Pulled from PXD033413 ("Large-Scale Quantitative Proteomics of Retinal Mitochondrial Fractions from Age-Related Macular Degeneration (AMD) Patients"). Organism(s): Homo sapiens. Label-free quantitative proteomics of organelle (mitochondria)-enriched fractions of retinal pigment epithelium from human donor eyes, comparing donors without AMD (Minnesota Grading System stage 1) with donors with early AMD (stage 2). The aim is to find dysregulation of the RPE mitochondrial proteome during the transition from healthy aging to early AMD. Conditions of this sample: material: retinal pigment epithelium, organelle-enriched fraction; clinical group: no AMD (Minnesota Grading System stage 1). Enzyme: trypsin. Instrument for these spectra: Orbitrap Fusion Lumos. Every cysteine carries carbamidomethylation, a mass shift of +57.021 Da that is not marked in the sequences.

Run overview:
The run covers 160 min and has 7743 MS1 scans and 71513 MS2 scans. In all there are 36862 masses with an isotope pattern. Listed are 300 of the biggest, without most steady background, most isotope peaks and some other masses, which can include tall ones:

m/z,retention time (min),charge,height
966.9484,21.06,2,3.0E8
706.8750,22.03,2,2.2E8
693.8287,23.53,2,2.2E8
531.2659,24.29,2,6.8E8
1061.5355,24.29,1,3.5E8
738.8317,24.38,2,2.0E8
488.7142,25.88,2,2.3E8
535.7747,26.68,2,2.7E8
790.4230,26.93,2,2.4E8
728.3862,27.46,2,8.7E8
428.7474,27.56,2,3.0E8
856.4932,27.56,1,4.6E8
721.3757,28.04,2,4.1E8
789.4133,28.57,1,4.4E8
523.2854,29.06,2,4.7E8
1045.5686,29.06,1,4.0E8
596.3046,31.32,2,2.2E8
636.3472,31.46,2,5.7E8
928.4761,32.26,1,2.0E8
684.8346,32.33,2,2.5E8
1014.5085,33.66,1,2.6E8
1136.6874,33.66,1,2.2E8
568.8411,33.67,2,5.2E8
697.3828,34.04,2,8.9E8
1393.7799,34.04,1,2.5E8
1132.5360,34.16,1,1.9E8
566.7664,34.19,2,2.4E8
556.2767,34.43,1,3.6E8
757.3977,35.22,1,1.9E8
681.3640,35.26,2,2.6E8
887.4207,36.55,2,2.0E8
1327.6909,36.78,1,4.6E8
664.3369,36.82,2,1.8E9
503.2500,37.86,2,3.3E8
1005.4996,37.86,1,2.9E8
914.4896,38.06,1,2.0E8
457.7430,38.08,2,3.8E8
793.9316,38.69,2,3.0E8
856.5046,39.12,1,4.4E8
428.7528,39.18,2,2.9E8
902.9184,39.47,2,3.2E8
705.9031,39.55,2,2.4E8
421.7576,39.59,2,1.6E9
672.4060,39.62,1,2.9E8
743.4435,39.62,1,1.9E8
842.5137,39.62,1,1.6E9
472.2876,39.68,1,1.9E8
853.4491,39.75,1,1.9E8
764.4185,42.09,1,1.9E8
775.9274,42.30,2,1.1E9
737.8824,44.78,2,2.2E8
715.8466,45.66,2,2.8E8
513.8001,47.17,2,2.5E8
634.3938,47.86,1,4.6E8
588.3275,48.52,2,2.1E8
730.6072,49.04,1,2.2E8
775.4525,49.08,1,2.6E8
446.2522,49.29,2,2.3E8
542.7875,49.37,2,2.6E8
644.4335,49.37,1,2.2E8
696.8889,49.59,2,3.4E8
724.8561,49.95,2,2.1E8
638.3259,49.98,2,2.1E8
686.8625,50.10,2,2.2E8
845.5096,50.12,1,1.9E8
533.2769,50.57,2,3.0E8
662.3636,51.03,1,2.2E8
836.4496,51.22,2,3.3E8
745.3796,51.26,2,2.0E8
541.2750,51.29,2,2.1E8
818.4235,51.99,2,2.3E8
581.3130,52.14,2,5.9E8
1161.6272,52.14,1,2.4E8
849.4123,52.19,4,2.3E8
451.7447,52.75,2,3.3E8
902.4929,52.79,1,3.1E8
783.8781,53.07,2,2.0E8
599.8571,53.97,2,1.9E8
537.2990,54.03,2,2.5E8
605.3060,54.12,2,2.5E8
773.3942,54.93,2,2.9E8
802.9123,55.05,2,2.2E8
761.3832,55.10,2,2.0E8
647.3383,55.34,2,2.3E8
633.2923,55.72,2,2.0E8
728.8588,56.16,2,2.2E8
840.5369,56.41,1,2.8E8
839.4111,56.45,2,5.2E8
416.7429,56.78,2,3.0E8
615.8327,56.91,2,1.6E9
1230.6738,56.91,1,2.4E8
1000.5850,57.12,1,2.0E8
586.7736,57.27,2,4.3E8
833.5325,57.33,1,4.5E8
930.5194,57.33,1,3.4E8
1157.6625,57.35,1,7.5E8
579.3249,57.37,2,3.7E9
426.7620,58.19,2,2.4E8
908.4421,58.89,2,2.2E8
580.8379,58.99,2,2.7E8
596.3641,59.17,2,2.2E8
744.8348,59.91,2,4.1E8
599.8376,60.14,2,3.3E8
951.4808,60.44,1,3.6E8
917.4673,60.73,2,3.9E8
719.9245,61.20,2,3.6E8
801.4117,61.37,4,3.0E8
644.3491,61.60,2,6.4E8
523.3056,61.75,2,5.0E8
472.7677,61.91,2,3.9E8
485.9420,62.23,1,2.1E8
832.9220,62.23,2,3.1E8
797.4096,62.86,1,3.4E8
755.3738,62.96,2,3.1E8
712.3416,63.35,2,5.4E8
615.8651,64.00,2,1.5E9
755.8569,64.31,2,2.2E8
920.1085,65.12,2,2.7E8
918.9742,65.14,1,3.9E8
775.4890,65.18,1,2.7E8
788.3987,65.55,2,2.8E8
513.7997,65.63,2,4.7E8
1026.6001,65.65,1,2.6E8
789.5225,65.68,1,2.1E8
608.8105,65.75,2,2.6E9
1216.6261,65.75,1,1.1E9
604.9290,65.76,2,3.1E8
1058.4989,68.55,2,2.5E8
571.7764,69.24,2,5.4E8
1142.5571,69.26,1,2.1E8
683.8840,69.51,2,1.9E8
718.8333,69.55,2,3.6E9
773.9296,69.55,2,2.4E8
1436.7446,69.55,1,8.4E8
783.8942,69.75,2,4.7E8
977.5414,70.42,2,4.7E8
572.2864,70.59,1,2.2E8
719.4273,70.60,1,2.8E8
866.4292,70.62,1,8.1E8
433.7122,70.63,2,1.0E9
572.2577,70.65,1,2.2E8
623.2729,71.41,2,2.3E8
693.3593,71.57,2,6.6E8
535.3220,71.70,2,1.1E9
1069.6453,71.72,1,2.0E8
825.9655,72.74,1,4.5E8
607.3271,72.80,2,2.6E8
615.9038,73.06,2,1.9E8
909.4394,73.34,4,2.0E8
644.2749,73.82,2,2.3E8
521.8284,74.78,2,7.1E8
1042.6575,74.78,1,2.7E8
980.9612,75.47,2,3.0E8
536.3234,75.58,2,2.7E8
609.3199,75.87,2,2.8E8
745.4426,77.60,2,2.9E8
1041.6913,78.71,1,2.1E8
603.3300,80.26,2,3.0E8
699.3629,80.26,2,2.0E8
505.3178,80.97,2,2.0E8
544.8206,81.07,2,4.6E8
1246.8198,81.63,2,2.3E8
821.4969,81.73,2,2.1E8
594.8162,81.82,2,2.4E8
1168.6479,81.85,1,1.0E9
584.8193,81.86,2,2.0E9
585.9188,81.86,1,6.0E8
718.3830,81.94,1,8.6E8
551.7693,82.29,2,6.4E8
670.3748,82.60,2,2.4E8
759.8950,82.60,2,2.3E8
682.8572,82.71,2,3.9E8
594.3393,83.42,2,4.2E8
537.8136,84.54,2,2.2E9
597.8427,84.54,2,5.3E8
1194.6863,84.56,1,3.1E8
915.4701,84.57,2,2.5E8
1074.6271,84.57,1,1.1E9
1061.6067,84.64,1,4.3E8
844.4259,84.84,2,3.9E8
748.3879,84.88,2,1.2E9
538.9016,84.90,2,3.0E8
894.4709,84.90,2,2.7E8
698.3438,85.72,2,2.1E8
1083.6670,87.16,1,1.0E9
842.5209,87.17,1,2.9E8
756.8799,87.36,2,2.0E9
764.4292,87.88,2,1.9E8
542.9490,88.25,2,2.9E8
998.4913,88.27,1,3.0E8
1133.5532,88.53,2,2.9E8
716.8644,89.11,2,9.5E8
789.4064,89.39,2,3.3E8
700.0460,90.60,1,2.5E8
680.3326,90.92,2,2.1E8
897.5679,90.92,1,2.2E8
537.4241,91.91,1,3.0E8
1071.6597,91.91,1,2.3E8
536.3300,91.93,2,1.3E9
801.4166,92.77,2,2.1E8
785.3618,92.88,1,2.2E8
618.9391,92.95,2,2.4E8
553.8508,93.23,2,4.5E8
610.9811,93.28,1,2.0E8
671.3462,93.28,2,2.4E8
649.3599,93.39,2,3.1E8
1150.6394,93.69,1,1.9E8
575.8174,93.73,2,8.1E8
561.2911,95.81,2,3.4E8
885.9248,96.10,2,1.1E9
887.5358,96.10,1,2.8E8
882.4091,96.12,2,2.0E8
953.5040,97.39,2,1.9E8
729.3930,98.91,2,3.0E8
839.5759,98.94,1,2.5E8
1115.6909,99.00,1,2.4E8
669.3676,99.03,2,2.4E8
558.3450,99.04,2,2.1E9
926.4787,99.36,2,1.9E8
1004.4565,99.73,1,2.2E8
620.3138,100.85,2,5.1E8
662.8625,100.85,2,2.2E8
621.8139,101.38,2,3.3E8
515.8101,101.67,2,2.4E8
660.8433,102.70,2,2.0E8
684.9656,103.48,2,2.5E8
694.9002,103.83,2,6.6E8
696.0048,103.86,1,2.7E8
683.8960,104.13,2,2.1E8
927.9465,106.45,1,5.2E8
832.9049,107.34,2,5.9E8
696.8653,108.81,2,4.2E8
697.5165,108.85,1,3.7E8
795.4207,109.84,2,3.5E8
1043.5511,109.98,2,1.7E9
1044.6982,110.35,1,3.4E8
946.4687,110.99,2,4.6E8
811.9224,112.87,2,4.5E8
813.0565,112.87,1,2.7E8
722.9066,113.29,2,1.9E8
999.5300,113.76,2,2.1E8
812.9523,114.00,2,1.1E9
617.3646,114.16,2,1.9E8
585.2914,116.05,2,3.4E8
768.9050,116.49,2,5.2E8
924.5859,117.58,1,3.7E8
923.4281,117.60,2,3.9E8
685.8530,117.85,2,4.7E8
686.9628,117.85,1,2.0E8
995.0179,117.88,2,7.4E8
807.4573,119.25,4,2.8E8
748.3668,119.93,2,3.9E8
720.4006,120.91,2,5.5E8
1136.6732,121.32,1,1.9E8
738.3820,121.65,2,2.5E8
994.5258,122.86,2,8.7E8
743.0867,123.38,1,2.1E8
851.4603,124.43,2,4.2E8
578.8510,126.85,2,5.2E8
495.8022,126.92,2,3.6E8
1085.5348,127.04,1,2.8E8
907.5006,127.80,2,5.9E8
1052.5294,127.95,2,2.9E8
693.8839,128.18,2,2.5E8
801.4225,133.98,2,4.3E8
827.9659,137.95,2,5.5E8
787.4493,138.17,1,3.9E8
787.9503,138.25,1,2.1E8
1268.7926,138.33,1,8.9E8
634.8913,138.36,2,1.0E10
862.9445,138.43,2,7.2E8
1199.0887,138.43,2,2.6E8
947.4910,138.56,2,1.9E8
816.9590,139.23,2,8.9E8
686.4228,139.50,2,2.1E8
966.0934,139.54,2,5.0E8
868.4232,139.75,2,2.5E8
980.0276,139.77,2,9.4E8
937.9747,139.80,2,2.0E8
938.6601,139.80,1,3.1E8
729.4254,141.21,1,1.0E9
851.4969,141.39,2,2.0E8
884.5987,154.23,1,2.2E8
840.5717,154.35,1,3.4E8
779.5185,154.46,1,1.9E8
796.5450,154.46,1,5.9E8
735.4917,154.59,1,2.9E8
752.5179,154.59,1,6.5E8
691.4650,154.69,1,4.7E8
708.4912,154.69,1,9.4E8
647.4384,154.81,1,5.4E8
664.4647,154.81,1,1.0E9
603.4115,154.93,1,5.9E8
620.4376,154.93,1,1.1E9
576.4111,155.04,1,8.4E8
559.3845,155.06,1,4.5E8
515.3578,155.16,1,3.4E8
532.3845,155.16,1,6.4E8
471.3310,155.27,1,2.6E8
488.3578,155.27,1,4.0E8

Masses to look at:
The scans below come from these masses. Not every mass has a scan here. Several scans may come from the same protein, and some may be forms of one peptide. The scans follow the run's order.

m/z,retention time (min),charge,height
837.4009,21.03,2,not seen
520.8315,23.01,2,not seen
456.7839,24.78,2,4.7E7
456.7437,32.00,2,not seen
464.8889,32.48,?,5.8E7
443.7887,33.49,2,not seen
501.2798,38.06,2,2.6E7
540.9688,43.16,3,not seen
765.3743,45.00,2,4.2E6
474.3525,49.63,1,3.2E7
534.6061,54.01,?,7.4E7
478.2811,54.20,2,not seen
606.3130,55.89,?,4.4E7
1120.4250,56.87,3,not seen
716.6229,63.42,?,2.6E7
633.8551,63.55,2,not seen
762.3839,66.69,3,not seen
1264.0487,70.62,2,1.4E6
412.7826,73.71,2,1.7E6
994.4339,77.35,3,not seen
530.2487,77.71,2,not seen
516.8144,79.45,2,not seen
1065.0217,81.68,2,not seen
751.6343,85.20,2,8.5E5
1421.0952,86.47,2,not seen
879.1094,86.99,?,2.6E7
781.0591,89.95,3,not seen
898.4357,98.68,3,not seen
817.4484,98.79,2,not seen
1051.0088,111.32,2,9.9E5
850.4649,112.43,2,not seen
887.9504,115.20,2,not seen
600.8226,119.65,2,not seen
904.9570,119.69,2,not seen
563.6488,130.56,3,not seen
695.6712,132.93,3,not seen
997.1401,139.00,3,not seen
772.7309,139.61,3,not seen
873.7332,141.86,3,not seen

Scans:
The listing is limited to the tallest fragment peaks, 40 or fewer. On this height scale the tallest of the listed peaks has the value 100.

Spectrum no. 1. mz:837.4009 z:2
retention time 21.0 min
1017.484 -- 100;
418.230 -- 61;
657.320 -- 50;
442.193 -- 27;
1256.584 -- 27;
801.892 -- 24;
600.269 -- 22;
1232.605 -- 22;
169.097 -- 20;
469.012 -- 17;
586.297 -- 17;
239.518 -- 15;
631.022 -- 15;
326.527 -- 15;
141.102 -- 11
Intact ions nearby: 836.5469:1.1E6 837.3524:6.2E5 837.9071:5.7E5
Ions assigned:
a2 141.10
b2 169.10
y4 418.23
b5 442.19
b7 657.32
y11 1017.48
y13 1232.61
b14 1256.58
Putative peptide: APASDSKPGSSEAAPSSK, 90%
Protein: Brain acid soluble protein 1 (BASP1, P80723)

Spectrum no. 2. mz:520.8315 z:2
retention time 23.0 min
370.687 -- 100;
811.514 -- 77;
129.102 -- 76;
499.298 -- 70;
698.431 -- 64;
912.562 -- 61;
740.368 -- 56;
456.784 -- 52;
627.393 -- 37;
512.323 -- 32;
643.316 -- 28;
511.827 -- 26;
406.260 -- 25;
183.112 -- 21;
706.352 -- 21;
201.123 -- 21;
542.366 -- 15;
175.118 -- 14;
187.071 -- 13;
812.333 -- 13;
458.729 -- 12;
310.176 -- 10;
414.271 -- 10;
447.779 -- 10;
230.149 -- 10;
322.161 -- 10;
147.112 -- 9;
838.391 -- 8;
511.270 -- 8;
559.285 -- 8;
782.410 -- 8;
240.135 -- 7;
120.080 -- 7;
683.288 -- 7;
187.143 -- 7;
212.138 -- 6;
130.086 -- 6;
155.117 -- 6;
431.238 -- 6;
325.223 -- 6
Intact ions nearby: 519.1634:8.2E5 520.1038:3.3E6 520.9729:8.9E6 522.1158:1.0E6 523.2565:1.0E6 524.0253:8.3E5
Ions assigned:
y1 175.12
b2-18 212.14
b2 230.15
b3-18 325.22
y7^2 406.26
b4 414.27
y8-18^2 447.78
y8^2 456.78
y4 499.30
precursor-18^2 511.83
precursor-17^2 512.32
b5 542.37
y5 627.39
y6 698.43
y7 811.51
y8 912.56
Putative peptide: KTLAKPNIR, 99%
Protein: Trifunctional enzyme subunit beta, mitochondrial (HADHB, P55084)

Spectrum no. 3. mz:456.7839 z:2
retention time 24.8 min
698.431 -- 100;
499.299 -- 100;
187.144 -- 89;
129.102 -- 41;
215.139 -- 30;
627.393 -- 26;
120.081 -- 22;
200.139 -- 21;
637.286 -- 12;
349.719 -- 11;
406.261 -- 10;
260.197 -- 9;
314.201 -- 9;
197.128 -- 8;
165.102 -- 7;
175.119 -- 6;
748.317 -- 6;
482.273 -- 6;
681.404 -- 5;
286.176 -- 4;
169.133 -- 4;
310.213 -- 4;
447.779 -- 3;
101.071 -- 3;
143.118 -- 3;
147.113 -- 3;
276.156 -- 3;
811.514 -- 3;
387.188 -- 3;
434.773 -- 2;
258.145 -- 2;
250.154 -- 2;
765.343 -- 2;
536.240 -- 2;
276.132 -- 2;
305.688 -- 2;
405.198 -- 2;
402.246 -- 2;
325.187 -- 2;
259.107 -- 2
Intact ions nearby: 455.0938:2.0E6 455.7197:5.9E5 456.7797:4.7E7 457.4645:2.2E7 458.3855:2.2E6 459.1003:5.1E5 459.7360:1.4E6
Relative to scan 2, the neutral mass is about 128.10 Da lighter. Shared peaks include scan 2's y1, y4, y5, y6, y7 and y7^2. Moved by the same mass: scan 2's b4 to 286.18 (b3 here).
Ions assigned:
y1 175.12
a2 187.14
b2-18 197.13
internal AK 200.14
b2 215.14
y4^2 250.15
b3 286.18
y5-17^2 305.69
y5^2 314.20
internal PNI 325.19
y6^2 349.72
y3 402.25
y7^2 406.26
precursor-18^2 447.78
y4-17 482.27
y4 499.30
y5 627.39
y6-17 681.40
y6 698.43
y7 811.51
Putative peptide: TLAKPNIR, 99%
Protein: Trifunctional enzyme subunit beta, mitochondrial (HADHB, P55084)

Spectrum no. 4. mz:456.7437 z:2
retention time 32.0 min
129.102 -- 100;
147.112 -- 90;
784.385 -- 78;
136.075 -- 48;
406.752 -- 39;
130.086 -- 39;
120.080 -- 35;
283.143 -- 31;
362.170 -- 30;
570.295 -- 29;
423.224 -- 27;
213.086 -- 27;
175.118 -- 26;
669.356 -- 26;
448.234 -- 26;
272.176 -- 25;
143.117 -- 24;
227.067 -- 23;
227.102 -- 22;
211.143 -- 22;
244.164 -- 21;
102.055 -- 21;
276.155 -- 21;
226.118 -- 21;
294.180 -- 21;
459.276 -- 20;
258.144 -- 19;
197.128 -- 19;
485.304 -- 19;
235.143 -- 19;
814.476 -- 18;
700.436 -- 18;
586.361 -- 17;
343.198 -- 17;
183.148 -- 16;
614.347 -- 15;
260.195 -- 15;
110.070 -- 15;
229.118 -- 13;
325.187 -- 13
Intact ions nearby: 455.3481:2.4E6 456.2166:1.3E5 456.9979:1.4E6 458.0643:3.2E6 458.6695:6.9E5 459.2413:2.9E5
Ions assigned:
E immonium 102.06
F immonium 120.08
y1-18 129.10
y1-17 130.09
y1 147.11
b2-18 226.12
b2-17 227.10
y2-18 258.14
y2 276.16
b3-18 325.19
b3 343.20
internal DVF 362.17
y3 423.22
precursor-17^2 448.23
y4 570.30
y5 669.36
y6 784.39
Putative peptide: KDVFFEK, 99%
Protein: Guanine nucleotide-binding protein G(t) subunit alpha-1 (GNAT1, P11488)

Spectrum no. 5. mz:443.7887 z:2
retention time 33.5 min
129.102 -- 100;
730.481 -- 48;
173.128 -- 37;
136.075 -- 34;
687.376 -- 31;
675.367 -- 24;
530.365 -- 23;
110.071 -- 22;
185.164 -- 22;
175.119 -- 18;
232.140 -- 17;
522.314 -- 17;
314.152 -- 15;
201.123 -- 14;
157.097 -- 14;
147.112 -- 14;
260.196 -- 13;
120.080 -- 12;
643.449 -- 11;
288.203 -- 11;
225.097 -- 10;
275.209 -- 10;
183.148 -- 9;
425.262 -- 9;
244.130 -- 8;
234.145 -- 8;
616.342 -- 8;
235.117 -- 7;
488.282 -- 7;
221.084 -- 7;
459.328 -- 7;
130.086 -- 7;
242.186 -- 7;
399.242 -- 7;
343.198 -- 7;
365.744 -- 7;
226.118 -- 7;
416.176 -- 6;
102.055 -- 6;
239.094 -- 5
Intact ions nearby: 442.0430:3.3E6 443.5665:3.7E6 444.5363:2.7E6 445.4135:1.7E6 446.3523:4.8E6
Ions assigned:
a2 129.10
y1-17 130.09
y1 147.11
b2 157.10
b3-18 226.12
b3 244.13
y2 275.21
internal SLAA 343.20
y7^2 365.74
y4 459.33
y5 530.37
y6 643.45
y7 730.48
Putative peptide: GVSLAALKK, 99%
Protein: Histone H1.2 (H1-2, P16403) (or a close relative)

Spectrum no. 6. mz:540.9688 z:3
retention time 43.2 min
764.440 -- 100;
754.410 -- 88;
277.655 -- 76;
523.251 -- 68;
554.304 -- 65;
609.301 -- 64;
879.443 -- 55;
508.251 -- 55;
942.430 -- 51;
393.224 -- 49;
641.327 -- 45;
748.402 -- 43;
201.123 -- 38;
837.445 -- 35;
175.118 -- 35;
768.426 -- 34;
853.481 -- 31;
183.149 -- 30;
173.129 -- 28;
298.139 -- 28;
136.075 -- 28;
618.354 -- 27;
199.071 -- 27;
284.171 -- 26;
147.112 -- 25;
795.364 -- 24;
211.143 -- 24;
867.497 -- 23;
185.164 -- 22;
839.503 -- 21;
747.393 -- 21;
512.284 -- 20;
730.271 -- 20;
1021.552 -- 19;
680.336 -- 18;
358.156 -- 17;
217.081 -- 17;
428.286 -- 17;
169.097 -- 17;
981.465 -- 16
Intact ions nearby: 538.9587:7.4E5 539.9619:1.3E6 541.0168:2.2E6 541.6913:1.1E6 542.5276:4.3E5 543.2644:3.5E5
Ions assigned:
y1 147.11
y2 284.17
y4 512.28
y5 641.33
y6 754.41
b7 768.43
a8 839.50
y7 853.48
b8 867.50
y9 1021.55
Putative peptide: LKQETPAVLEDLHK, 99%
Protein: Polyamine-transporting ATPase 13A3 (ATP13A3, Q9H7F0)
Another precursor seems to contribute: VIGHYAGEDATDAFR, 3+, precursor 541.26. Ions: y1 175.12, y3 393.22, y4 508.25, y5 609.30, y6 680.34, y7 795.36, b9 942.43

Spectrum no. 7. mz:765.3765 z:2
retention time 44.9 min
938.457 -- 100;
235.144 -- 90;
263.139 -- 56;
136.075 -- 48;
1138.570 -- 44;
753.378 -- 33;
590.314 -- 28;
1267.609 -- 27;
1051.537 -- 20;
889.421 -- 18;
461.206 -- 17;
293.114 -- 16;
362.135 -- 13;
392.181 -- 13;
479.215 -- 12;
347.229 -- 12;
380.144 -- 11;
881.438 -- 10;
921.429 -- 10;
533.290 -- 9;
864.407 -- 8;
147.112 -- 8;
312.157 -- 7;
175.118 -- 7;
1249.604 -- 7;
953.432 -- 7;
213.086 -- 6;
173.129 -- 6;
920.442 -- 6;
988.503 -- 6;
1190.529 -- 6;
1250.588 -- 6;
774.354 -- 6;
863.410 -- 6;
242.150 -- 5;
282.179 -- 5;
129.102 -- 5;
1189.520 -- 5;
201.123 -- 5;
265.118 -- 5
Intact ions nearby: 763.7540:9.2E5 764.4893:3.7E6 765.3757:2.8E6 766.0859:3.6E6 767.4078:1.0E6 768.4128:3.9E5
Ions assigned:
y1-18 129.10
Y immonium 136.08
y1 147.11
internal SI-28 173.13
internal SI 201.12
a2 235.14
b2 263.14
internal YE-28 265.12
internal YE 293.11
y3 347.23
internal YES-18 362.14
internal YES 380.14
b3 392.18
b4-18 461.21
b4 479.22
y5 533.29
y6 590.31
y7 753.38
y8-17 864.41
y8 881.44
y9-18 920.44
y9-17 921.43
y9 938.46
y10 1051.54
y11 1138.57
y12-18 1249.60
y12-17 1250.59
y12 1267.61
Putative peptide: VYESIGQYGGETVK, 99%
Protein: Protein PALS1 (PALS1, Q8N3R9)

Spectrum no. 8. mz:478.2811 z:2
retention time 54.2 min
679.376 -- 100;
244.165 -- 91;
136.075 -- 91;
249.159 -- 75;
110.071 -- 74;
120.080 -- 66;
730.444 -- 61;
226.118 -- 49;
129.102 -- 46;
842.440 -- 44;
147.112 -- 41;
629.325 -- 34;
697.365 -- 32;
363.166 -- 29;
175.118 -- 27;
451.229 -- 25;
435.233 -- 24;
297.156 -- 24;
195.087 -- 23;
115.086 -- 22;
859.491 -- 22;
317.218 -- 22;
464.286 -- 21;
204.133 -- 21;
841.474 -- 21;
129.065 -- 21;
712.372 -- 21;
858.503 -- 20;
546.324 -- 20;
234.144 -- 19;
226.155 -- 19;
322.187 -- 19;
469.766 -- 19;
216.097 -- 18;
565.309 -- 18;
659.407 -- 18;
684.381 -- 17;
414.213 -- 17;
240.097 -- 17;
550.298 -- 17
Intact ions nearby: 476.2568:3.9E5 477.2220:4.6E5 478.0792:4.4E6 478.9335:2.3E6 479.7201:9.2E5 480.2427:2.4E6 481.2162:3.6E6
Ions assigned:
y1-18 129.10
y1 147.11
b2 226.12
y2 234.14
b3 297.16
precursor-17^2 469.77
y5 546.32
y6 659.41
y7 730.44
y8-17 841.47
y8 858.50
Putative peptide: PQAIAQLSK, 99%
Protein: NADH dehydrogenase [ubiquinone] 1 alpha subcomplex subunit 9, mitochondrial (NDUFA9, Q16795)

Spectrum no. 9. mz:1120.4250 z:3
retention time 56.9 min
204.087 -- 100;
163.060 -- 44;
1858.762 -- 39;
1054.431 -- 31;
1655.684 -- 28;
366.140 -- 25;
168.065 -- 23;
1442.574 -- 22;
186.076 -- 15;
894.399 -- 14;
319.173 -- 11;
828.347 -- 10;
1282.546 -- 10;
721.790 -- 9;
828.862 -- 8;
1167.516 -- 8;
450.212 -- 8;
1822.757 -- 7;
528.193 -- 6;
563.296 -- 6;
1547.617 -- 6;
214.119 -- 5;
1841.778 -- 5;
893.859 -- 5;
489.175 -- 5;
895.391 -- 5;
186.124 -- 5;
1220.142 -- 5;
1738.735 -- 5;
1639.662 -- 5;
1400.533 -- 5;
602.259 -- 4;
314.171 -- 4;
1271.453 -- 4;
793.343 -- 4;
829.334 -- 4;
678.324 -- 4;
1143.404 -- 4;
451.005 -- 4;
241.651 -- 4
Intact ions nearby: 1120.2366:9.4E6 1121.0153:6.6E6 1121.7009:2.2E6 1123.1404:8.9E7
Ions assigned:
HexNAc-2H2O 168.07
HexNAc-H2O 186.08
a2 186.12
HexNAc 204.09
b2 214.12
y3 319.17
HexHexNAc 366.14
y4 450.21
b4 489.18
Hex2HexNAc 528.19
y5 563.30
b5 602.26
y6 678.32
y12^2 721.79
y7 793.34
Y0^2 828.35
y8 894.40
y9 1054.43
y10 1167.52
y11 1282.55
y12 1442.57
Y0 1655.68
Y1 1858.76
Putative peptide: N(+1702.58)VCDICTDDLMGSR isolated at M+1, 90%
Protein: 5,6-dihydroxyindole-2-carboxylic acid oxidase (TYRP1, P17643)

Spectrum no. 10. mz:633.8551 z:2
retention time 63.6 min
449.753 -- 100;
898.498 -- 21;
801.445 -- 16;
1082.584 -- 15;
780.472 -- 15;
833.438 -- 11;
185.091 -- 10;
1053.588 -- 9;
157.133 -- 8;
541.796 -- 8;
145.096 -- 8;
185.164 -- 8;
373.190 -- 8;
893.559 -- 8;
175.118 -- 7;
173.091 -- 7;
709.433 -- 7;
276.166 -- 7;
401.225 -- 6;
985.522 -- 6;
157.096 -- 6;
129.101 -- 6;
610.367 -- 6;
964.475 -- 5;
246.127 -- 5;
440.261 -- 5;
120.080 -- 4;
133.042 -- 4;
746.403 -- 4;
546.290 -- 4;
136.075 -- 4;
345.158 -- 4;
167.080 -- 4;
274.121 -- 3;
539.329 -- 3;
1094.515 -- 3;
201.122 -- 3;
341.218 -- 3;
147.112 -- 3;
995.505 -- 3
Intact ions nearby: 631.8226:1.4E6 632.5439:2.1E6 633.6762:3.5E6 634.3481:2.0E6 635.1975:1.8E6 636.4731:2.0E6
Ions assigned:
internal PS-28 157.10
a2 157.13
internal PS-18 167.08
y1 175.12
internal PS 185.09
internal SI 201.12
y7^2 401.23
y8^2 449.75
y10^2 541.80
y7 801.45
y8 898.50
y9 985.52
y10 1082.58
Putative peptide: AIPSPPTEVSIR, 90%
Protein: Tyrosine-protein kinase Mer (MERTK, Q12866)
Another precursor seems to contribute: VLCLAVAVGHVK, 2+, precursor 633.37. Ions: y1 147.11, b3 373.19, y4 440.26, y5 539.33, y6 610.37, y7 709.43, y8 780.47, y9 893.56, y10 1053.59

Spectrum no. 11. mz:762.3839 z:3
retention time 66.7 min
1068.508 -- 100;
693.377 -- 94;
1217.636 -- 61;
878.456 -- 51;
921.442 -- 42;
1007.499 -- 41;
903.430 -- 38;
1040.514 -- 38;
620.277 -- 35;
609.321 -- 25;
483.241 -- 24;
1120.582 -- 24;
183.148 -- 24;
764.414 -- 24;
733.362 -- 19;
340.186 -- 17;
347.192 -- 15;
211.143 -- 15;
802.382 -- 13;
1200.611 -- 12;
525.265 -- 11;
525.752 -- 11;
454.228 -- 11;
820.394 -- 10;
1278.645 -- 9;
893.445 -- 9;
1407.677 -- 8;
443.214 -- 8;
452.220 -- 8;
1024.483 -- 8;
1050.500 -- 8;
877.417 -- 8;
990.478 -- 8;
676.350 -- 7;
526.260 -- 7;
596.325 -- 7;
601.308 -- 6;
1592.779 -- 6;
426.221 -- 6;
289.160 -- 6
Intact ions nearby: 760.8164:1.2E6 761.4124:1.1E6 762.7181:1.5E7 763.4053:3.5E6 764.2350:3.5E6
Ions assigned:
internal PL-28 183.15
internal PL 211.14
y2 289.16
internal PLE 340.19
y6^2 347.19
y3 426.22
b8-18^2 452.22
internal PLEN 454.23
y4 483.24
internal PLENA 525.27
b9-18^2 525.75
y5 596.33
y11^2 609.32
b5 620.28
y6-17 676.35
y6 693.38
b6 733.36
y7 764.41
b7-18 802.38
b7 820.39
y8 878.46
b16-17^2 893.45
b8-18 903.43
b8 921.44
y9-17 990.48
y9 1007.50
a9 1040.51
b9-18 1050.50
b9 1068.51
y10 1120.58
y11-17 1200.61
y11 1217.64
b11 1278.65
b12 1407.68
b14 1592.78
Putative peptide: RYNADISTFPLENAPIGHNR, 99%
Protein: 5,6-dihydroxyindole-2-carboxylic acid oxidase (TYRP1, P17643)

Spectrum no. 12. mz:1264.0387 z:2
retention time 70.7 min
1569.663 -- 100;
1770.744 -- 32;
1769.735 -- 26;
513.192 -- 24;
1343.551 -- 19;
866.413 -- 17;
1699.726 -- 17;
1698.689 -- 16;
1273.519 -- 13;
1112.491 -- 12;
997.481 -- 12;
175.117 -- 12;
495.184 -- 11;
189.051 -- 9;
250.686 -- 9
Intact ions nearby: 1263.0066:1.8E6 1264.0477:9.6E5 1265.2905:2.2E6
Ions assigned:
y1 175.12
b5-18 513.19
y8 997.48
y9 1112.49
y11 1343.55
y13 1569.66
y14 1698.69
y15 1769.74
y15 iso1 1770.74
Putative peptide: EGENTQVAEPEACDQMYESLAR, 90%
Protein: Ubiquinol-cytochrome c reductase complex assembly factor 2 (UQCC2, Q9BRT2)

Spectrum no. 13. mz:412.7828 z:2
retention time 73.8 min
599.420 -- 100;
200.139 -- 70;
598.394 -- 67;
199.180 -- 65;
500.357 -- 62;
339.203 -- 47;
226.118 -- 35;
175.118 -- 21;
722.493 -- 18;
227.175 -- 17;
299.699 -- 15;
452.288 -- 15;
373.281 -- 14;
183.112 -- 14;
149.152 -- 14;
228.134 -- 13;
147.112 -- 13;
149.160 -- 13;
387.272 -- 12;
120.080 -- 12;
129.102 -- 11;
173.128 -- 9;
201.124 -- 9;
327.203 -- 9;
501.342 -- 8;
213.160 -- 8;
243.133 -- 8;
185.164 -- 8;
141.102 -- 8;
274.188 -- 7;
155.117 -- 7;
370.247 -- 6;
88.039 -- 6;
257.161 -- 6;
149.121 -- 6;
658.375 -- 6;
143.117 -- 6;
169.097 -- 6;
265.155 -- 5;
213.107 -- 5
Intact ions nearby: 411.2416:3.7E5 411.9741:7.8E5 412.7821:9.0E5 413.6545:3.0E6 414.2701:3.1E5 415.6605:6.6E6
Ions assigned:
y1-18 129.10
y1 147.11
a2 199.18
b2 227.18
y5^2 299.70
internal LPQ 339.20
y3 373.28
b4 452.29
y4 501.34
y5 598.39
Putative peptide: LLPQLLK, 85%
Protein: Arylsulfatase B (ARSB, P15848)

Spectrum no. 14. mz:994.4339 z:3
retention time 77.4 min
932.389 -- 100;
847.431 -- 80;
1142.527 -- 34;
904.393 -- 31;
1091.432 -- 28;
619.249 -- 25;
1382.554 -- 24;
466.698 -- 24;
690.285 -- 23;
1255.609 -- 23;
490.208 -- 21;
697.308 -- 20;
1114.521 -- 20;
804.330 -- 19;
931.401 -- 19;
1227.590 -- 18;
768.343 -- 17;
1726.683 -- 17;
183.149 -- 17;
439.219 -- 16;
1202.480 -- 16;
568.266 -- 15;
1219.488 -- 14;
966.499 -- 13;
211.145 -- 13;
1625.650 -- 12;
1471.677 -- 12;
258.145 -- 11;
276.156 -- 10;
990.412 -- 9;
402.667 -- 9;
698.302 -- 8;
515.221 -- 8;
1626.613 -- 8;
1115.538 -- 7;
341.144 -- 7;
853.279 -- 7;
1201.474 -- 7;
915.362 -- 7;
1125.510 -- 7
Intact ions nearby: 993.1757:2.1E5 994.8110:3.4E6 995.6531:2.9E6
Ions assigned:
internal PL-28 183.15
internal PL 211.15
y2-18 258.15
y2 276.16
b7^2 402.67
y3 439.22
b8^2 466.70
b4 490.21
b9^2 515.22
y4 568.27
b5 619.25
b6 690.29
y5 697.31
y6 768.34
b7 804.33
a8 904.39
b8-17 915.36
y7 931.40
b8 932.39
y8 1091.43
b10-17 1125.51
b10 1142.53
y9-18 1201.47
y9-17 1202.48
y9 1219.49
b11 1255.61
y10 1382.55
b13 1471.68
y12 1625.65
y13 1726.68
Putative peptide: RSMDEANQPLLTDQYQCYAEEYEK, 99%
Protein: 5,6-dihydroxyindole-2-carboxylic acid oxidase (TYRP1, P17643)

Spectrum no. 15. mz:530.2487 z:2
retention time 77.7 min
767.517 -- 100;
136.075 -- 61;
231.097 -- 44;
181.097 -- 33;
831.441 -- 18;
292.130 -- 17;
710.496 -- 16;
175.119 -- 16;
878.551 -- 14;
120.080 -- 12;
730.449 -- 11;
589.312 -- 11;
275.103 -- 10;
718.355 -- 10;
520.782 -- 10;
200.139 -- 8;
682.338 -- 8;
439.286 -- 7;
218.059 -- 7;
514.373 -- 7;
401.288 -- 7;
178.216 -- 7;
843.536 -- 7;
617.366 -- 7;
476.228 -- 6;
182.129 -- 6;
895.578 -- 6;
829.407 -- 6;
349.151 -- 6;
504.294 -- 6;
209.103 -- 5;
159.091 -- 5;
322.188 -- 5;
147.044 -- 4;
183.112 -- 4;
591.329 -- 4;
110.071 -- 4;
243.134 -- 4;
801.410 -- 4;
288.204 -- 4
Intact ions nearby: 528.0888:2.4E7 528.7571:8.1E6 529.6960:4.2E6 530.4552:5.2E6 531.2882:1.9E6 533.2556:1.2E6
Ions assigned:
H immonium 110.07
F immonium 120.08
b2 209.10
y2 231.10
b3 322.19
b5-18 504.29
b6 682.34
a7 801.41
b7 829.41
Putative peptide: AHLSICFPD, 95%
Protein: Guanine nucleotide-binding protein G(t) subunit alpha-1 (GNAT1, P11488)

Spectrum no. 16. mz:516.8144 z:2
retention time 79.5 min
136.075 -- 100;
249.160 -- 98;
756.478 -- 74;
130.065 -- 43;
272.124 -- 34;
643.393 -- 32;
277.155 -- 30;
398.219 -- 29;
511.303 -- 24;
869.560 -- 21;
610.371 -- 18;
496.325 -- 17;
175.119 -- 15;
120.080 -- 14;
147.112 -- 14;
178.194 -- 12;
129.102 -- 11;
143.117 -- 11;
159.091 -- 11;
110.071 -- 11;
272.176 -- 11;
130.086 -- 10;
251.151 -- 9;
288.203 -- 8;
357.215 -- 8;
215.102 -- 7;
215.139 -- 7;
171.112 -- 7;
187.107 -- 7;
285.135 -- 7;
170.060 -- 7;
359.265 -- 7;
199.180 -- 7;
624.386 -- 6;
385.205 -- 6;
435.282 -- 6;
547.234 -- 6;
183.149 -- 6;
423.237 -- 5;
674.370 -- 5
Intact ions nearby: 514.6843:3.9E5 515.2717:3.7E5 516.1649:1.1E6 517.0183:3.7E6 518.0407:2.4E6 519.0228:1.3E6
Ions assigned:
H immonium 110.07
F immonium 120.08
y1-18 129.10
y1-17 130.09
Y immonium 136.08
y1 147.11
a2 249.16
internal HL 251.15
b2 277.16
internal FH 285.14
y3 359.27
internal LFH 398.22
y7^2 435.28
y4 496.33
internal LLFH 511.30
y5 643.39
b5 674.37
y6 756.48
y7 869.56
Putative peptide: YLLFHLVK, 99%
Protein: NADH dehydrogenase [ubiquinone] 1 alpha subcomplex subunit 9, mitochondrial (NDUFA9, Q16795)

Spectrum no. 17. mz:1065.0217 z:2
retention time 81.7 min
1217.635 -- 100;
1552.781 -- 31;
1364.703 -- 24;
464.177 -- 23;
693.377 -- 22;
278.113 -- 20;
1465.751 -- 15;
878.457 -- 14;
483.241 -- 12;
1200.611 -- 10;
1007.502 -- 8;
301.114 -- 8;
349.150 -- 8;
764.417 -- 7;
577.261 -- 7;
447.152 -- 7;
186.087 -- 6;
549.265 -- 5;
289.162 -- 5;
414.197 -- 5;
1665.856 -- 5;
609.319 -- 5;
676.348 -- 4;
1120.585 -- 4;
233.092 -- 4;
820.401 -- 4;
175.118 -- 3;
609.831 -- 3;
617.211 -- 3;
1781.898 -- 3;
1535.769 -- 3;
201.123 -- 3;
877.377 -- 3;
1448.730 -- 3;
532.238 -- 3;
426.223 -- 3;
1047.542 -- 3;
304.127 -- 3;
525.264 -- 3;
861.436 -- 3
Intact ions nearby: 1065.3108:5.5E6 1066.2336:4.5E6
Against scan 11, the neutral mass is about 156.10 Da lighter. The peaks in common include scan 11's y4, y6, y7, y8, y9, y10, y11 and y11^2. Shifted by that mass: that scan's b5 to 464.18 (b4 here), b6 to 577.26 (b5 here).
Ions assigned:
y1 175.12
internal NA 186.09
internal IS 201.12
b2 278.11
y2 289.16
internal NAD 301.11
b3 349.15
internal NADI 414.20
y3 426.22
b4-17 447.15
b4 464.18
y4 483.24
internal PLENA 525.26
a5 549.27
b5 577.26
y11^2 609.32
y6-17 676.35
y6 693.38
y7 764.42
y8-17 861.44
y8 878.46
y9 1007.50
y10 1120.59
y11-17 1200.61
y11 1217.64
y12 1364.70
y13-17 1448.73
y13 1465.75
y14-17 1535.77
y14 1552.78
y15 1665.86
Putative peptide: YNADISTFPLENAPIGHNR, 99%
Protein: 5,6-dihydroxyindole-2-carboxylic acid oxidase (TYRP1, P17643)

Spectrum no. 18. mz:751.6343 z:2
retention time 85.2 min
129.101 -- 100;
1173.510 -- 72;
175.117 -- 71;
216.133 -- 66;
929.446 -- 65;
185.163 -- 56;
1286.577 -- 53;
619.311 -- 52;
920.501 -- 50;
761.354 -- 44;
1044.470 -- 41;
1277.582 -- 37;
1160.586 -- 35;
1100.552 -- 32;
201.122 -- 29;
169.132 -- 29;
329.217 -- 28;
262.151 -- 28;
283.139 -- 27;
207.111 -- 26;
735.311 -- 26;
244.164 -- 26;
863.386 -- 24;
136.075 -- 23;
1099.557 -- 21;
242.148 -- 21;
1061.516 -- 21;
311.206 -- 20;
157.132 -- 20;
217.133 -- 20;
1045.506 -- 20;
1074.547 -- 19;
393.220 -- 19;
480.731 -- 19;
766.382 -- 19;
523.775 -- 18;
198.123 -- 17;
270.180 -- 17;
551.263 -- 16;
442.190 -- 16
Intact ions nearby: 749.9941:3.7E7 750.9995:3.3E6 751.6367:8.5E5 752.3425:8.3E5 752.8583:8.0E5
Ions assigned: -
Putative peptide: not identified

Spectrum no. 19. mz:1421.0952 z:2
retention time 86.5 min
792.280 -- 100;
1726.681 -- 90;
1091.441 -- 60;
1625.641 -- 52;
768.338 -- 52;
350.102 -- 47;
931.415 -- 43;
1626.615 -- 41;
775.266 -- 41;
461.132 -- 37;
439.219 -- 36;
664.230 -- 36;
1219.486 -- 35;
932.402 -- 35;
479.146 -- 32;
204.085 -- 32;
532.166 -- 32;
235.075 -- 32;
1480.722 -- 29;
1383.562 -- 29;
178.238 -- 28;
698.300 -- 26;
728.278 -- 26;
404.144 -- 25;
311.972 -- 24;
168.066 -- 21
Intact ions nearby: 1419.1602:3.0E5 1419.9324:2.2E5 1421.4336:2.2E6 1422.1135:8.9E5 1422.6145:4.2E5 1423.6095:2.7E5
Compared with scan 14, this peptide measures about 140.10 Da lighter. Shared peaks include that scan's y3, y6, y7, y8, y9, y12 and y13. Moved by the same mass: that scan's b4 to 350.10 (b3 here), b5 to 479.15 (b4 here), b7 to 664.23 (b6 here), b8 to 792.28 (b7 here).
Ions assigned:
b2 235.08
b3 350.10
y3 439.22
b4-18 461.13
b4 479.15
b5-18 532.17
b6 664.23
y6 768.34
b7-17 775.27
b7 792.28
y7 931.42
y8 1091.44
y9 1219.49
y12 1625.64
y13 1726.68
Putative peptide: SM(+15.99)DEANQPLLTDQYQCYAEEYEK, 99%
Protein: 5,6-dihydroxyindole-2-carboxylic acid oxidase (TYRP1, P17643)

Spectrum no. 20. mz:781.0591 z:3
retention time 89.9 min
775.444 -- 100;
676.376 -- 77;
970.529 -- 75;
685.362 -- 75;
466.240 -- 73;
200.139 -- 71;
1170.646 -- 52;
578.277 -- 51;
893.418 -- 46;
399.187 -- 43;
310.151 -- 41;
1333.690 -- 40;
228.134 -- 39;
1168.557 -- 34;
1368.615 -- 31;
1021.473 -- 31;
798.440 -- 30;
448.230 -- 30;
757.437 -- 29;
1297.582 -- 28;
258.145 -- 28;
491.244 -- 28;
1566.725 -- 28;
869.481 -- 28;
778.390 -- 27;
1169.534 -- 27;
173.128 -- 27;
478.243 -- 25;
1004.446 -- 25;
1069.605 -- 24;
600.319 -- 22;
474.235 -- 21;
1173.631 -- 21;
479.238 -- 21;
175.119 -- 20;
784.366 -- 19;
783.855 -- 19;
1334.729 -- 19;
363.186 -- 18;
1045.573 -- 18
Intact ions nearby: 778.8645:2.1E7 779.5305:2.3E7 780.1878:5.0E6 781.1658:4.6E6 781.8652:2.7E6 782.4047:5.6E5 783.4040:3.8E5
Ions assigned:
y2-18 258.15
y3 363.19
internal PTAE 399.19
b5-18 448.23
b5 466.24
y5 491.24
y6 578.28
b7 676.38
b8-18 757.44
b8 775.44
y8 778.39
y9 893.42
y10-17 1004.45
y10 1021.47
b12 1173.63
y12 1297.58
y13 1368.62
y15 1566.73
Putative peptide: HGGTIPIVPTAEFQDSISGASEK, 99%
Protein: Glutamate dehydrogenase 2, mitochondrial (GLUD2, P49448)

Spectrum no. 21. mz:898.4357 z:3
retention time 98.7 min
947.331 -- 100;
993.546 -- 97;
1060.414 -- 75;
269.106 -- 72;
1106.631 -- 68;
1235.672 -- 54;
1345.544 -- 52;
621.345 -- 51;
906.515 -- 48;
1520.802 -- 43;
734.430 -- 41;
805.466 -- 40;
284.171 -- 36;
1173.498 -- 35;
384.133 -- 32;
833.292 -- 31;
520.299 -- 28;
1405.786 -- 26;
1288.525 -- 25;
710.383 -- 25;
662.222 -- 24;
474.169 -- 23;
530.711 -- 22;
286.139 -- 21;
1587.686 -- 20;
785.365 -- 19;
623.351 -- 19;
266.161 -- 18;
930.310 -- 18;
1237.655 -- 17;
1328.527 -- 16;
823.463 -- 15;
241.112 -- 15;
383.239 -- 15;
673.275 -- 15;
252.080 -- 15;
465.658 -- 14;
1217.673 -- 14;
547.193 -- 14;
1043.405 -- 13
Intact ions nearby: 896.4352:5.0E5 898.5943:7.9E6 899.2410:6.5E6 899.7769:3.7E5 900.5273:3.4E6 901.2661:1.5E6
Ions assigned:
a2 241.11
y2-18 266.16
b2 269.11
y2 284.17
internal LDG 286.14
y3 383.24
b3 384.13
b8-17^2 465.66
b8^2 474.17
y4 520.30
b9^2 530.71
b4 547.19
y5 621.35
b5 662.22
b12^2 673.28
y6 734.43
y7 805.47
b7 833.29
y8 906.52
b8-17 930.31
b8 947.33
y9 993.55
b9 1060.41
y10 1106.63
b10 1173.50
y11 1235.67
b11 1288.53
b12-17 1328.53
b12 1345.54
y13 1405.79
y14 1520.80
b14 1587.69
Putative peptide: MHDYDGNNLLDGLELSTAITHVHK, 99%
Protein: Multiple coagulation factor deficiency protein 2 (MCFD2, Q8NI22)

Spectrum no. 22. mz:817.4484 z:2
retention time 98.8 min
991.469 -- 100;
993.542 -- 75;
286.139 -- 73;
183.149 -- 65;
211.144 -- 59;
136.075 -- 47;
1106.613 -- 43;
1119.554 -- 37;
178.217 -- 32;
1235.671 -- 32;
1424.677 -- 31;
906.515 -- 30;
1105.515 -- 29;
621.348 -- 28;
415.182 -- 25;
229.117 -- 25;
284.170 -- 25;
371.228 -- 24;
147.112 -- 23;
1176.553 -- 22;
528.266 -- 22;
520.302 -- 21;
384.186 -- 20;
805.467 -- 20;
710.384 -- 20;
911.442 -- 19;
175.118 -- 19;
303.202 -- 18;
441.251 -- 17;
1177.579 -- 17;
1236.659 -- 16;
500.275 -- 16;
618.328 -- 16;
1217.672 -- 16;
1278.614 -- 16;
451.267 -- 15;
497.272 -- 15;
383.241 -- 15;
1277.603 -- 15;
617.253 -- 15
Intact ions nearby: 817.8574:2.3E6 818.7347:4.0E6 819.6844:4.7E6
Against scan 21, the neutral mass is about 1059.40 Da lighter. The peaks in common include that scan's y3, y4, y5, y7, y8, y9, y10 and y11. Shifted by that mass: that scan's b11 to 229.12 (b2 here), b12 to 286.14 (b3 here).
Ions assigned:
y1 147.11
b2 229.12
y2 284.17
b3 286.14
y3 383.24
internal DGLE 415.18
internal ITHV 451.27
y9^2 497.27
y4 520.30
b5 528.27
y5 621.35
y7 805.47
y8 906.52
y9 993.54
y10 1106.61
y11-18 1217.67
y11 1235.67
Putative peptide: LDGLELSTAITHVHK, 99%
Protein: Multiple coagulation factor deficiency protein 2 (MCFD2, Q8NI22)

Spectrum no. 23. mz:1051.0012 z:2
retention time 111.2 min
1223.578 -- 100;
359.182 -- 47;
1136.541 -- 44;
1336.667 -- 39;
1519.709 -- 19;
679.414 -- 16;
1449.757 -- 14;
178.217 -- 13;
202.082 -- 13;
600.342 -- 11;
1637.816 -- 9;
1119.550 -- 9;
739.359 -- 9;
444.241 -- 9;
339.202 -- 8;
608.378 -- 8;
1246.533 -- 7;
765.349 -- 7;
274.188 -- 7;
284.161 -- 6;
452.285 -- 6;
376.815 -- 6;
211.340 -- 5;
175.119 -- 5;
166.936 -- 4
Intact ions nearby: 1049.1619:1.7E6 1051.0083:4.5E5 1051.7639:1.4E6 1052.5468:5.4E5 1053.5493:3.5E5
Ions assigned:
y1 175.12
b2 202.08
y2-18 359.18
y5 739.36
b7 765.35
y9 1136.54
y10 1223.58
y11 1336.67
y12 1449.76
y14 1637.82
Putative peptide: SNFDSTLISPNSVFSQW(+15.99)R, 35%
Protein: 5,6-dihydroxyindole-2-carboxylic acid oxidase (TYRP1, P17643), if the peptide is right

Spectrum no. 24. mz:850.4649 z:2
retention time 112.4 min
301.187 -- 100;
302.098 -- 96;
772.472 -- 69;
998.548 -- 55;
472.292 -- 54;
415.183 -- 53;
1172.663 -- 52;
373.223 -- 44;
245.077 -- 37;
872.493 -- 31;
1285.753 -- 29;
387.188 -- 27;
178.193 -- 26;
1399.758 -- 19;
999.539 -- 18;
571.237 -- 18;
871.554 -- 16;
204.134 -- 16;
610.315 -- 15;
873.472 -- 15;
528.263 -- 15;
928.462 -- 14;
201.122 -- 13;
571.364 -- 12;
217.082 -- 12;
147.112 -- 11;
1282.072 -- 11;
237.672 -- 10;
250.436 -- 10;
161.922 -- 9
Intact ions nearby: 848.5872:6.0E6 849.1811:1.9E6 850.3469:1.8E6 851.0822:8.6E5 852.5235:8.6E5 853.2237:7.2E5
Ions assigned:
y1 147.11
internal LS 201.12
y2 204.13
a2 217.08
b2 245.08
y3 301.19
b3 302.10
internal PFK 373.22
a4 387.19
b4 415.18
internal VPFK 472.29
b5 528.26
y7 772.47
b9 928.46
y11 1172.66
y12 1285.75
b13 1399.76
Putative peptide: DEGLLSDVVPFKVPGK, 99%
Protein: Trifunctional enzyme subunit beta, mitochondrial (HADHB, P55084)

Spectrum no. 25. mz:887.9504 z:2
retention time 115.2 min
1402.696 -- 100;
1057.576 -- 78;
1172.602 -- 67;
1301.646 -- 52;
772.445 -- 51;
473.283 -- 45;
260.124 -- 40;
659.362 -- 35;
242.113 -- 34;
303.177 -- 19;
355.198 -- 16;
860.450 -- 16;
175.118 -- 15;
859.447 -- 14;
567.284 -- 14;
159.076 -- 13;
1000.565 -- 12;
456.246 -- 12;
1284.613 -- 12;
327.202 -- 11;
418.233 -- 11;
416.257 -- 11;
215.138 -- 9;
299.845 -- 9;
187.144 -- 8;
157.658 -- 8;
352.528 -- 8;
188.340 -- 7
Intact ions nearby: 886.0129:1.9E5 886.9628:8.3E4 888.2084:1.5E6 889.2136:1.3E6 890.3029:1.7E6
Ions assigned:
b2 159.08
y1 175.12
internal TL-28 187.14
internal TL 215.14
b3-18 242.11
b3 260.12
y2 303.18
b4-18 355.20
y3 416.26
b5-18 456.25
y4 473.28
y5 659.36
y6 772.45
y8 1000.57
y9 1057.58
y10 1172.60
b12-18 1284.61
y11 1301.65
y12 1402.70
Putative peptide: TGTLTEDGLDLWGIQR, 99%
Protein: Polyamine-transporting ATPase 13A3 (ATP13A3, Q9H7F0)

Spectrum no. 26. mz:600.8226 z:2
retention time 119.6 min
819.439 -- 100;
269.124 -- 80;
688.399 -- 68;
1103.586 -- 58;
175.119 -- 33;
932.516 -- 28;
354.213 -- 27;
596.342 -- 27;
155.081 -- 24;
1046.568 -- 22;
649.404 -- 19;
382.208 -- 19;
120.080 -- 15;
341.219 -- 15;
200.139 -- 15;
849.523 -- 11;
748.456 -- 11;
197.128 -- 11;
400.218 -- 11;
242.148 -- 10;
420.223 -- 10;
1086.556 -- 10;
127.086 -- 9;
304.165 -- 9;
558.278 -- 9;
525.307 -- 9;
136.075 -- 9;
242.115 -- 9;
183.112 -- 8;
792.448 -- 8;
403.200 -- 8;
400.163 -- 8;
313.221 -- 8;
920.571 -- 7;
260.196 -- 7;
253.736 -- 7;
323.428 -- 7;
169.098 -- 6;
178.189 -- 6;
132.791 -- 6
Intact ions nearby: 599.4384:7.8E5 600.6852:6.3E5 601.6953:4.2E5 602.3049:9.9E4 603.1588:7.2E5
Ions assigned:
a2 127.09
b2 155.08
y1 175.12
b3 269.12
y2 304.17
a4 354.21
b4 382.21
y3-17 400.22
internal IMSA 403.20
y6 688.40
y7 819.44
y8 932.52
y9 1046.57
y10-17 1086.56
y10 1103.59
Putative peptide: PGNIMSALLER, 99%
Protein: DGAT1/2-independent enzyme synthesizing storage lipids (TMEM68, Q96MH6)

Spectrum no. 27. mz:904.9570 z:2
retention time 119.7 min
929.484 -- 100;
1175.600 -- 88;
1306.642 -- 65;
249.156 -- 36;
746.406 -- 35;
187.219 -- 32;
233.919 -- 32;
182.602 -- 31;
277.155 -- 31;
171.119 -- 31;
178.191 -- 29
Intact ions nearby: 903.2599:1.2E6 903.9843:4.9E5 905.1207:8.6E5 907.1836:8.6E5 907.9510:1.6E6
Ions assigned:
y6 746.41
y11 1175.60
y12 1306.64
Putative peptide: EFILMGGTVDTVELER, 60%
Protein: Mitochondrial-processing peptidase subunit alpha (PMPCA, Q10713), if the peptide is right

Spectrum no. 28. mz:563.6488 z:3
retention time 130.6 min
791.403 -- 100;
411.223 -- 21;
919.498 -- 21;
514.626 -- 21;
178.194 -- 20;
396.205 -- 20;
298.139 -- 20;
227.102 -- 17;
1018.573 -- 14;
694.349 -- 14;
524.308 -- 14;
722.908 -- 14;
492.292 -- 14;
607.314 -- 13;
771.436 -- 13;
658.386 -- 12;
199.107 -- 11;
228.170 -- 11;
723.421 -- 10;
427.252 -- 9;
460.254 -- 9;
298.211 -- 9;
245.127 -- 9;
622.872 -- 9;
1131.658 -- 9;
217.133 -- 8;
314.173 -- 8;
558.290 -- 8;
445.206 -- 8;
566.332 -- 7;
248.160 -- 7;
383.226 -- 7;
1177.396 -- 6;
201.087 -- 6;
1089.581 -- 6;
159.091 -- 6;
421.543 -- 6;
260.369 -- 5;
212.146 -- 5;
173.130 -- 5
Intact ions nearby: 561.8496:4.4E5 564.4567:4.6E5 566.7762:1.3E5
Ions assigned:
internal PE-28 199.11
internal EA 201.09
a2 217.13
internal PE 227.10
internal VK 228.17
b2 245.13
internal PEA 298.14
internal AII 298.21
internal EAI 314.17
y7^2 396.21
internal PEAI 411.22
internal EAII 427.25
b4 445.21
y8^2 460.25
y4 492.29
y14^3 514.63
internal PEAII 524.31
b5 558.29
y10^2 566.33
y5 607.31
y11^2 622.87
y12^2 658.39
y6 694.35
y13^2 722.91
y14^2 771.44
y7 791.40
y8 919.50
y9 1018.57
y10 1131.66
Putative peptide: FPEAIIVKPSDIFGR, 99%
Protein: NADH dehydrogenase [ubiquinone] 1 alpha subcomplex subunit 9, mitochondrial (NDUFA9, Q16795)

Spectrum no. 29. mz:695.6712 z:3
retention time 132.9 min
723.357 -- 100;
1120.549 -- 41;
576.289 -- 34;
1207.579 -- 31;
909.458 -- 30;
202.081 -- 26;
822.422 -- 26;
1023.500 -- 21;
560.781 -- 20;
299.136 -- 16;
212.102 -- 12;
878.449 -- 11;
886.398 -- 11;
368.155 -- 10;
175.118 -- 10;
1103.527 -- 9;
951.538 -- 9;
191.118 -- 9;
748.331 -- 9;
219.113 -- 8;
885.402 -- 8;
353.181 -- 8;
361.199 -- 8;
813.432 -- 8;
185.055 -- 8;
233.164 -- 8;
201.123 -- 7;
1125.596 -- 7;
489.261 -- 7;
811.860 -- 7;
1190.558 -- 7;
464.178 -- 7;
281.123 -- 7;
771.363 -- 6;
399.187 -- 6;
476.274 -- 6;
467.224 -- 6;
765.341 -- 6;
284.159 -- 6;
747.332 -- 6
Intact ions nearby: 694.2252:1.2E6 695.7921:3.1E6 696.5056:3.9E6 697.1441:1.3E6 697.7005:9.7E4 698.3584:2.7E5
Ions assigned:
y1 175.12
b2-17 185.06
internal IS 201.12
b2 202.08
internal PN 212.10
internal SPN-18 281.12
internal SPN 299.14
y5-18^2 353.18
y2 361.20
b4 464.18
y3 489.26
y9^2 560.78
y4 576.29
y5 723.36
b7-18 747.33
b7 765.34
y6 822.42
y7 909.46
y8 1023.50
y9-17 1103.53
y9 1120.55
y10-17 1190.56
y10 1207.58
Putative peptide: SNFDSTLISPNSVFSQWR, 99%
Protein: 5,6-dihydroxyindole-2-carboxylic acid oxidase (TYRP1, P17643)

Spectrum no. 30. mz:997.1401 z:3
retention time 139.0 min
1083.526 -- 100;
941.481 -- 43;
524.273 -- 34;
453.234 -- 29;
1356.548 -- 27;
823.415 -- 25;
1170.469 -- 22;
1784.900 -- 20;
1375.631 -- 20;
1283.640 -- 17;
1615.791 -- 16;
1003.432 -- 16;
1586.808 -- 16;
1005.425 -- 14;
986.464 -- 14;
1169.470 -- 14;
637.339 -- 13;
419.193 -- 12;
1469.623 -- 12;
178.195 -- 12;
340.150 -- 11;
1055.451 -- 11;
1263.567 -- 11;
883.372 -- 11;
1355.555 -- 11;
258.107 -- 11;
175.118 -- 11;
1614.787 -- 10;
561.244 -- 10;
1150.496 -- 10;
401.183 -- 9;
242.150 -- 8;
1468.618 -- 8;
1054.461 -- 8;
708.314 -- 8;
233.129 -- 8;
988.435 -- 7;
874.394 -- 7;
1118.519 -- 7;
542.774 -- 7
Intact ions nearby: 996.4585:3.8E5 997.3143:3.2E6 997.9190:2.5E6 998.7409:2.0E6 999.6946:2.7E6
Ions assigned:
internal PSFS 419.19
internal PYWN 561.24
y6 637.34
internal PYWNF 708.31
y7 823.42
b7 874.39
y8 986.46
b8 1005.43
y9 1083.53
b9 1118.52
y11 1283.64
b11 1375.63
y14 1614.79
y14 iso1 1615.79
Putative peptide: LEKDMQEMLQEPSFSLPYWNFATGK, 90%
Protein: 5,6-dihydroxyindole-2-carboxylic acid oxidase (TYRP1, P17643)

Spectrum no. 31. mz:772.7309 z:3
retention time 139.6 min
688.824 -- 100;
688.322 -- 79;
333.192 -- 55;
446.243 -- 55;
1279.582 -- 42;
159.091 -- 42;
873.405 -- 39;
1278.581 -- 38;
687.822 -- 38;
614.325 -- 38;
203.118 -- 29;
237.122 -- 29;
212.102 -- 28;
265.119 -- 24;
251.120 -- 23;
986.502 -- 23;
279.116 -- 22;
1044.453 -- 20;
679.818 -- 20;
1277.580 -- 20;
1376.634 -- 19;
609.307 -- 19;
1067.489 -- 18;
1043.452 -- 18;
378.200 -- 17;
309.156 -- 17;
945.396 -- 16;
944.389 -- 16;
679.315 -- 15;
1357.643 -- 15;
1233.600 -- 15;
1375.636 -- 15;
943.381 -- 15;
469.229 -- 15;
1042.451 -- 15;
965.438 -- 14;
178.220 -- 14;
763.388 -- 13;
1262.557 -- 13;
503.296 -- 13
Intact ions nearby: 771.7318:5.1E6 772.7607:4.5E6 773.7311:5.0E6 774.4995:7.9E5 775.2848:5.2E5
Ions assigned:
a2 237.12
b2 265.12
b3 378.20
y4 446.24
y5 609.31
y8 986.50
Putative peptide: TYLVSGQPLEEIITYYPAMK, 90%
Protein: Prostaglandin E synthase 2 (PTGES2, Q9H7Z7)

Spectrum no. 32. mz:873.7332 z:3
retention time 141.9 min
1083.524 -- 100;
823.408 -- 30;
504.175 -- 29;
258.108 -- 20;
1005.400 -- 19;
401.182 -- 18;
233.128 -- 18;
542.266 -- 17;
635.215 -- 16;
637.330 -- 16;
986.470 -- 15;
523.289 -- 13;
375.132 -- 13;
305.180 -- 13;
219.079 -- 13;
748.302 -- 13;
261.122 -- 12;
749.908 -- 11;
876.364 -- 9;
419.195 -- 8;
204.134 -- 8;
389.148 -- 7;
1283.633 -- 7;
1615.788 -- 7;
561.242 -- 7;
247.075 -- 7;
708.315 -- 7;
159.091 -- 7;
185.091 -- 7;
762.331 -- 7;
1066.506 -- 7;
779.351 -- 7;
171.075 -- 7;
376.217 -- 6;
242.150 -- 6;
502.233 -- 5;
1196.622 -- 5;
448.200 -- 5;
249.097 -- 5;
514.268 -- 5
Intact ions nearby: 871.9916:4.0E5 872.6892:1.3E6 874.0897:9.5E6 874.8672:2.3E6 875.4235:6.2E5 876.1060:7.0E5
Relative to scan 30, the neutral mass is about 370.22 Da lighter. Recurring here: scan 30's y6, y7, y8, y9 and y11. Shifted by that mass: scan 30's b7 to 504.18 (b4 here), b8 to 635.22 (b5 here), b9 to 748.30 (b6 here), b11 to 1005.40 (b8 here).
Ions assigned:
W immonium 159.09
internal PS 185.09
y2 204.13
a2 219.08
internal PY-28 233.13
internal LQ 242.15
b2 247.08
internal QE 258.11
internal PY 261.12
y3 305.18
b3 375.13
y4 376.22
internal MQE 389.15
internal PSFS 419.20
internal WNF 448.20
internal QEML 502.23
b4 504.18
y5 523.29
y9^2 542.27
internal PYWN 561.24
b5 635.22
y6 637.33
internal PYWNF 708.32
b6 748.30
internal PYWNFA 779.35
y7 823.41
b7 876.36
y8 986.47
b8 1005.40
y9-17 1066.51
y9 1083.52
y10 1196.62
y11 1283.63
Putative peptide: DMQEMLQEPSFSLPYWNFATGK, 99%
Protein: 5,6-dihydroxyindole-2-carboxylic acid oxidase (TYRP1, P17643)

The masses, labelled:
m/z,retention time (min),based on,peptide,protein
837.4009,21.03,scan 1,APASDSKPGSSEAAPSSK,BASP1
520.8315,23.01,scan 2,KTLAKPNIR,HADHB
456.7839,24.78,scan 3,TLAKPNIR,HADHB
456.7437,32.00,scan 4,KDVFFEK,GNAT1
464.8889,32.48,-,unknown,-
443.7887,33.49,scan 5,GVSLAALKK,H1-2 (or a close relative)
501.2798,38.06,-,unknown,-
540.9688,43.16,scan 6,LKQETPAVLEDLHK,ATP13A3
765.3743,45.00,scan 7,VYESIGQYGGETVK,PALS1
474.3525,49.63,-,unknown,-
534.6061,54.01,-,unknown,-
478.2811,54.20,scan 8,PQAIAQLSK,NDUFA9
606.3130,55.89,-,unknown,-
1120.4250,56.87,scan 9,N(+1702.58)VCDICTDDLMGSR isolated at M+1,TYRP1
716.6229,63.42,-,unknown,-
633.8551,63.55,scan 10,AIPSPPTEVSIR,MERTK
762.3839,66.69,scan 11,RYNADISTFPLENAPIGHNR,TYRP1
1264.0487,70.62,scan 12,EGENTQVAEPEACDQMYESLAR,UQCC2
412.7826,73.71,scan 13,LLPQLLK,ARSB
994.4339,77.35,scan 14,RSMDEANQPLLTDQYQCYAEEYEK,TYRP1
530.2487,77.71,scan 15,AHLSICFPD,GNAT1
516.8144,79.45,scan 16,YLLFHLVK,NDUFA9
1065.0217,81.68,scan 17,YNADISTFPLENAPIGHNR,TYRP1
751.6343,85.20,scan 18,unknown,-
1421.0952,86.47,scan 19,SM(+15.99)DEANQPLLTDQYQCYAEEYEK,TYRP1
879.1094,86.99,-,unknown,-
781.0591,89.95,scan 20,HGGTIPIVPTAEFQDSISGASEK,GLUD2
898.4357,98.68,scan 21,MHDYDGNNLLDGLELSTAITHVHK,MCFD2
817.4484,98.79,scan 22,LDGLELSTAITHVHK,MCFD2
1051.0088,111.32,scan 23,SNFDSTLISPNSVFSQW(+15.99)R (only a guess),"TYRP1, if the peptide is right"
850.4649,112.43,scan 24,DEGLLSDVVPFKVPGK,HADHB
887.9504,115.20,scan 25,TGTLTEDGLDLWGIQR,ATP13A3
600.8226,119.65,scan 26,PGNIMSALLER,TMEM68
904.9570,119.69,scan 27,EFILMGGTVDTVELER (uncertain),"PMPCA, if the peptide is right"
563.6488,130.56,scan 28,FPEAIIVKPSDIFGR,NDUFA9
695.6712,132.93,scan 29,SNFDSTLISPNSVFSQWR,TYRP1
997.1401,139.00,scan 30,LEKDMQEMLQEPSFSLPYWNFATGK,TYRP1
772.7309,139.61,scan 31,TYLVSGQPLEEIITYYPAMK,PTGES2
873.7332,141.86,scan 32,DMQEMLQEPSFSLPYWNFATGK,TYRP1

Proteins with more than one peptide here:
- Scans 2, 3 and 24: 3 peptides of Trifunctional enzyme subunit beta, mitochondrial (HADHB, P55084). These scans cover residues 44-52 and 257-272 of its 474 residues.
- Scans 4 and 15: 2 peptides of Guanine nucleotide-binding protein G(t) subunit alpha-1 (GNAT1, P11488). These scans cover residues 267-273 and 277-285 of its 350 residues.
- Scans 6 and 25: 2 peptides of Polyamine-transporting ATPase 13A3 (ATP13A3, Q9H7F0). These scans cover residues 500-515 and 726-739 of its 1226 residues.
- Scans 8, 16 and 28: 3 peptides of NADH dehydrogenase [ubiquinone] 1 alpha subcomplex subunit 9, mitochondrial (NDUFA9, Q16795). These scans cover residues 149-157, 195-209 and 271-278 of its 377 residues.
- Scans 9, 11, 14, 17, 19, 29, 30 and 32: 8 peptides of 5,6-dihydroxyindole-2-carboxylic acid oxidase (TYRP1, P17643). These scans cover residues 231-287, 417-436 and 505-528 of its 537 residues. Scan 23 may belong here too.
- Scans 21 and 22: 2 peptides of Multiple coagulation factor deficiency protein 2 (MCFD2, Q8NI22). These scans cover residues 79-102 of its 146 residues.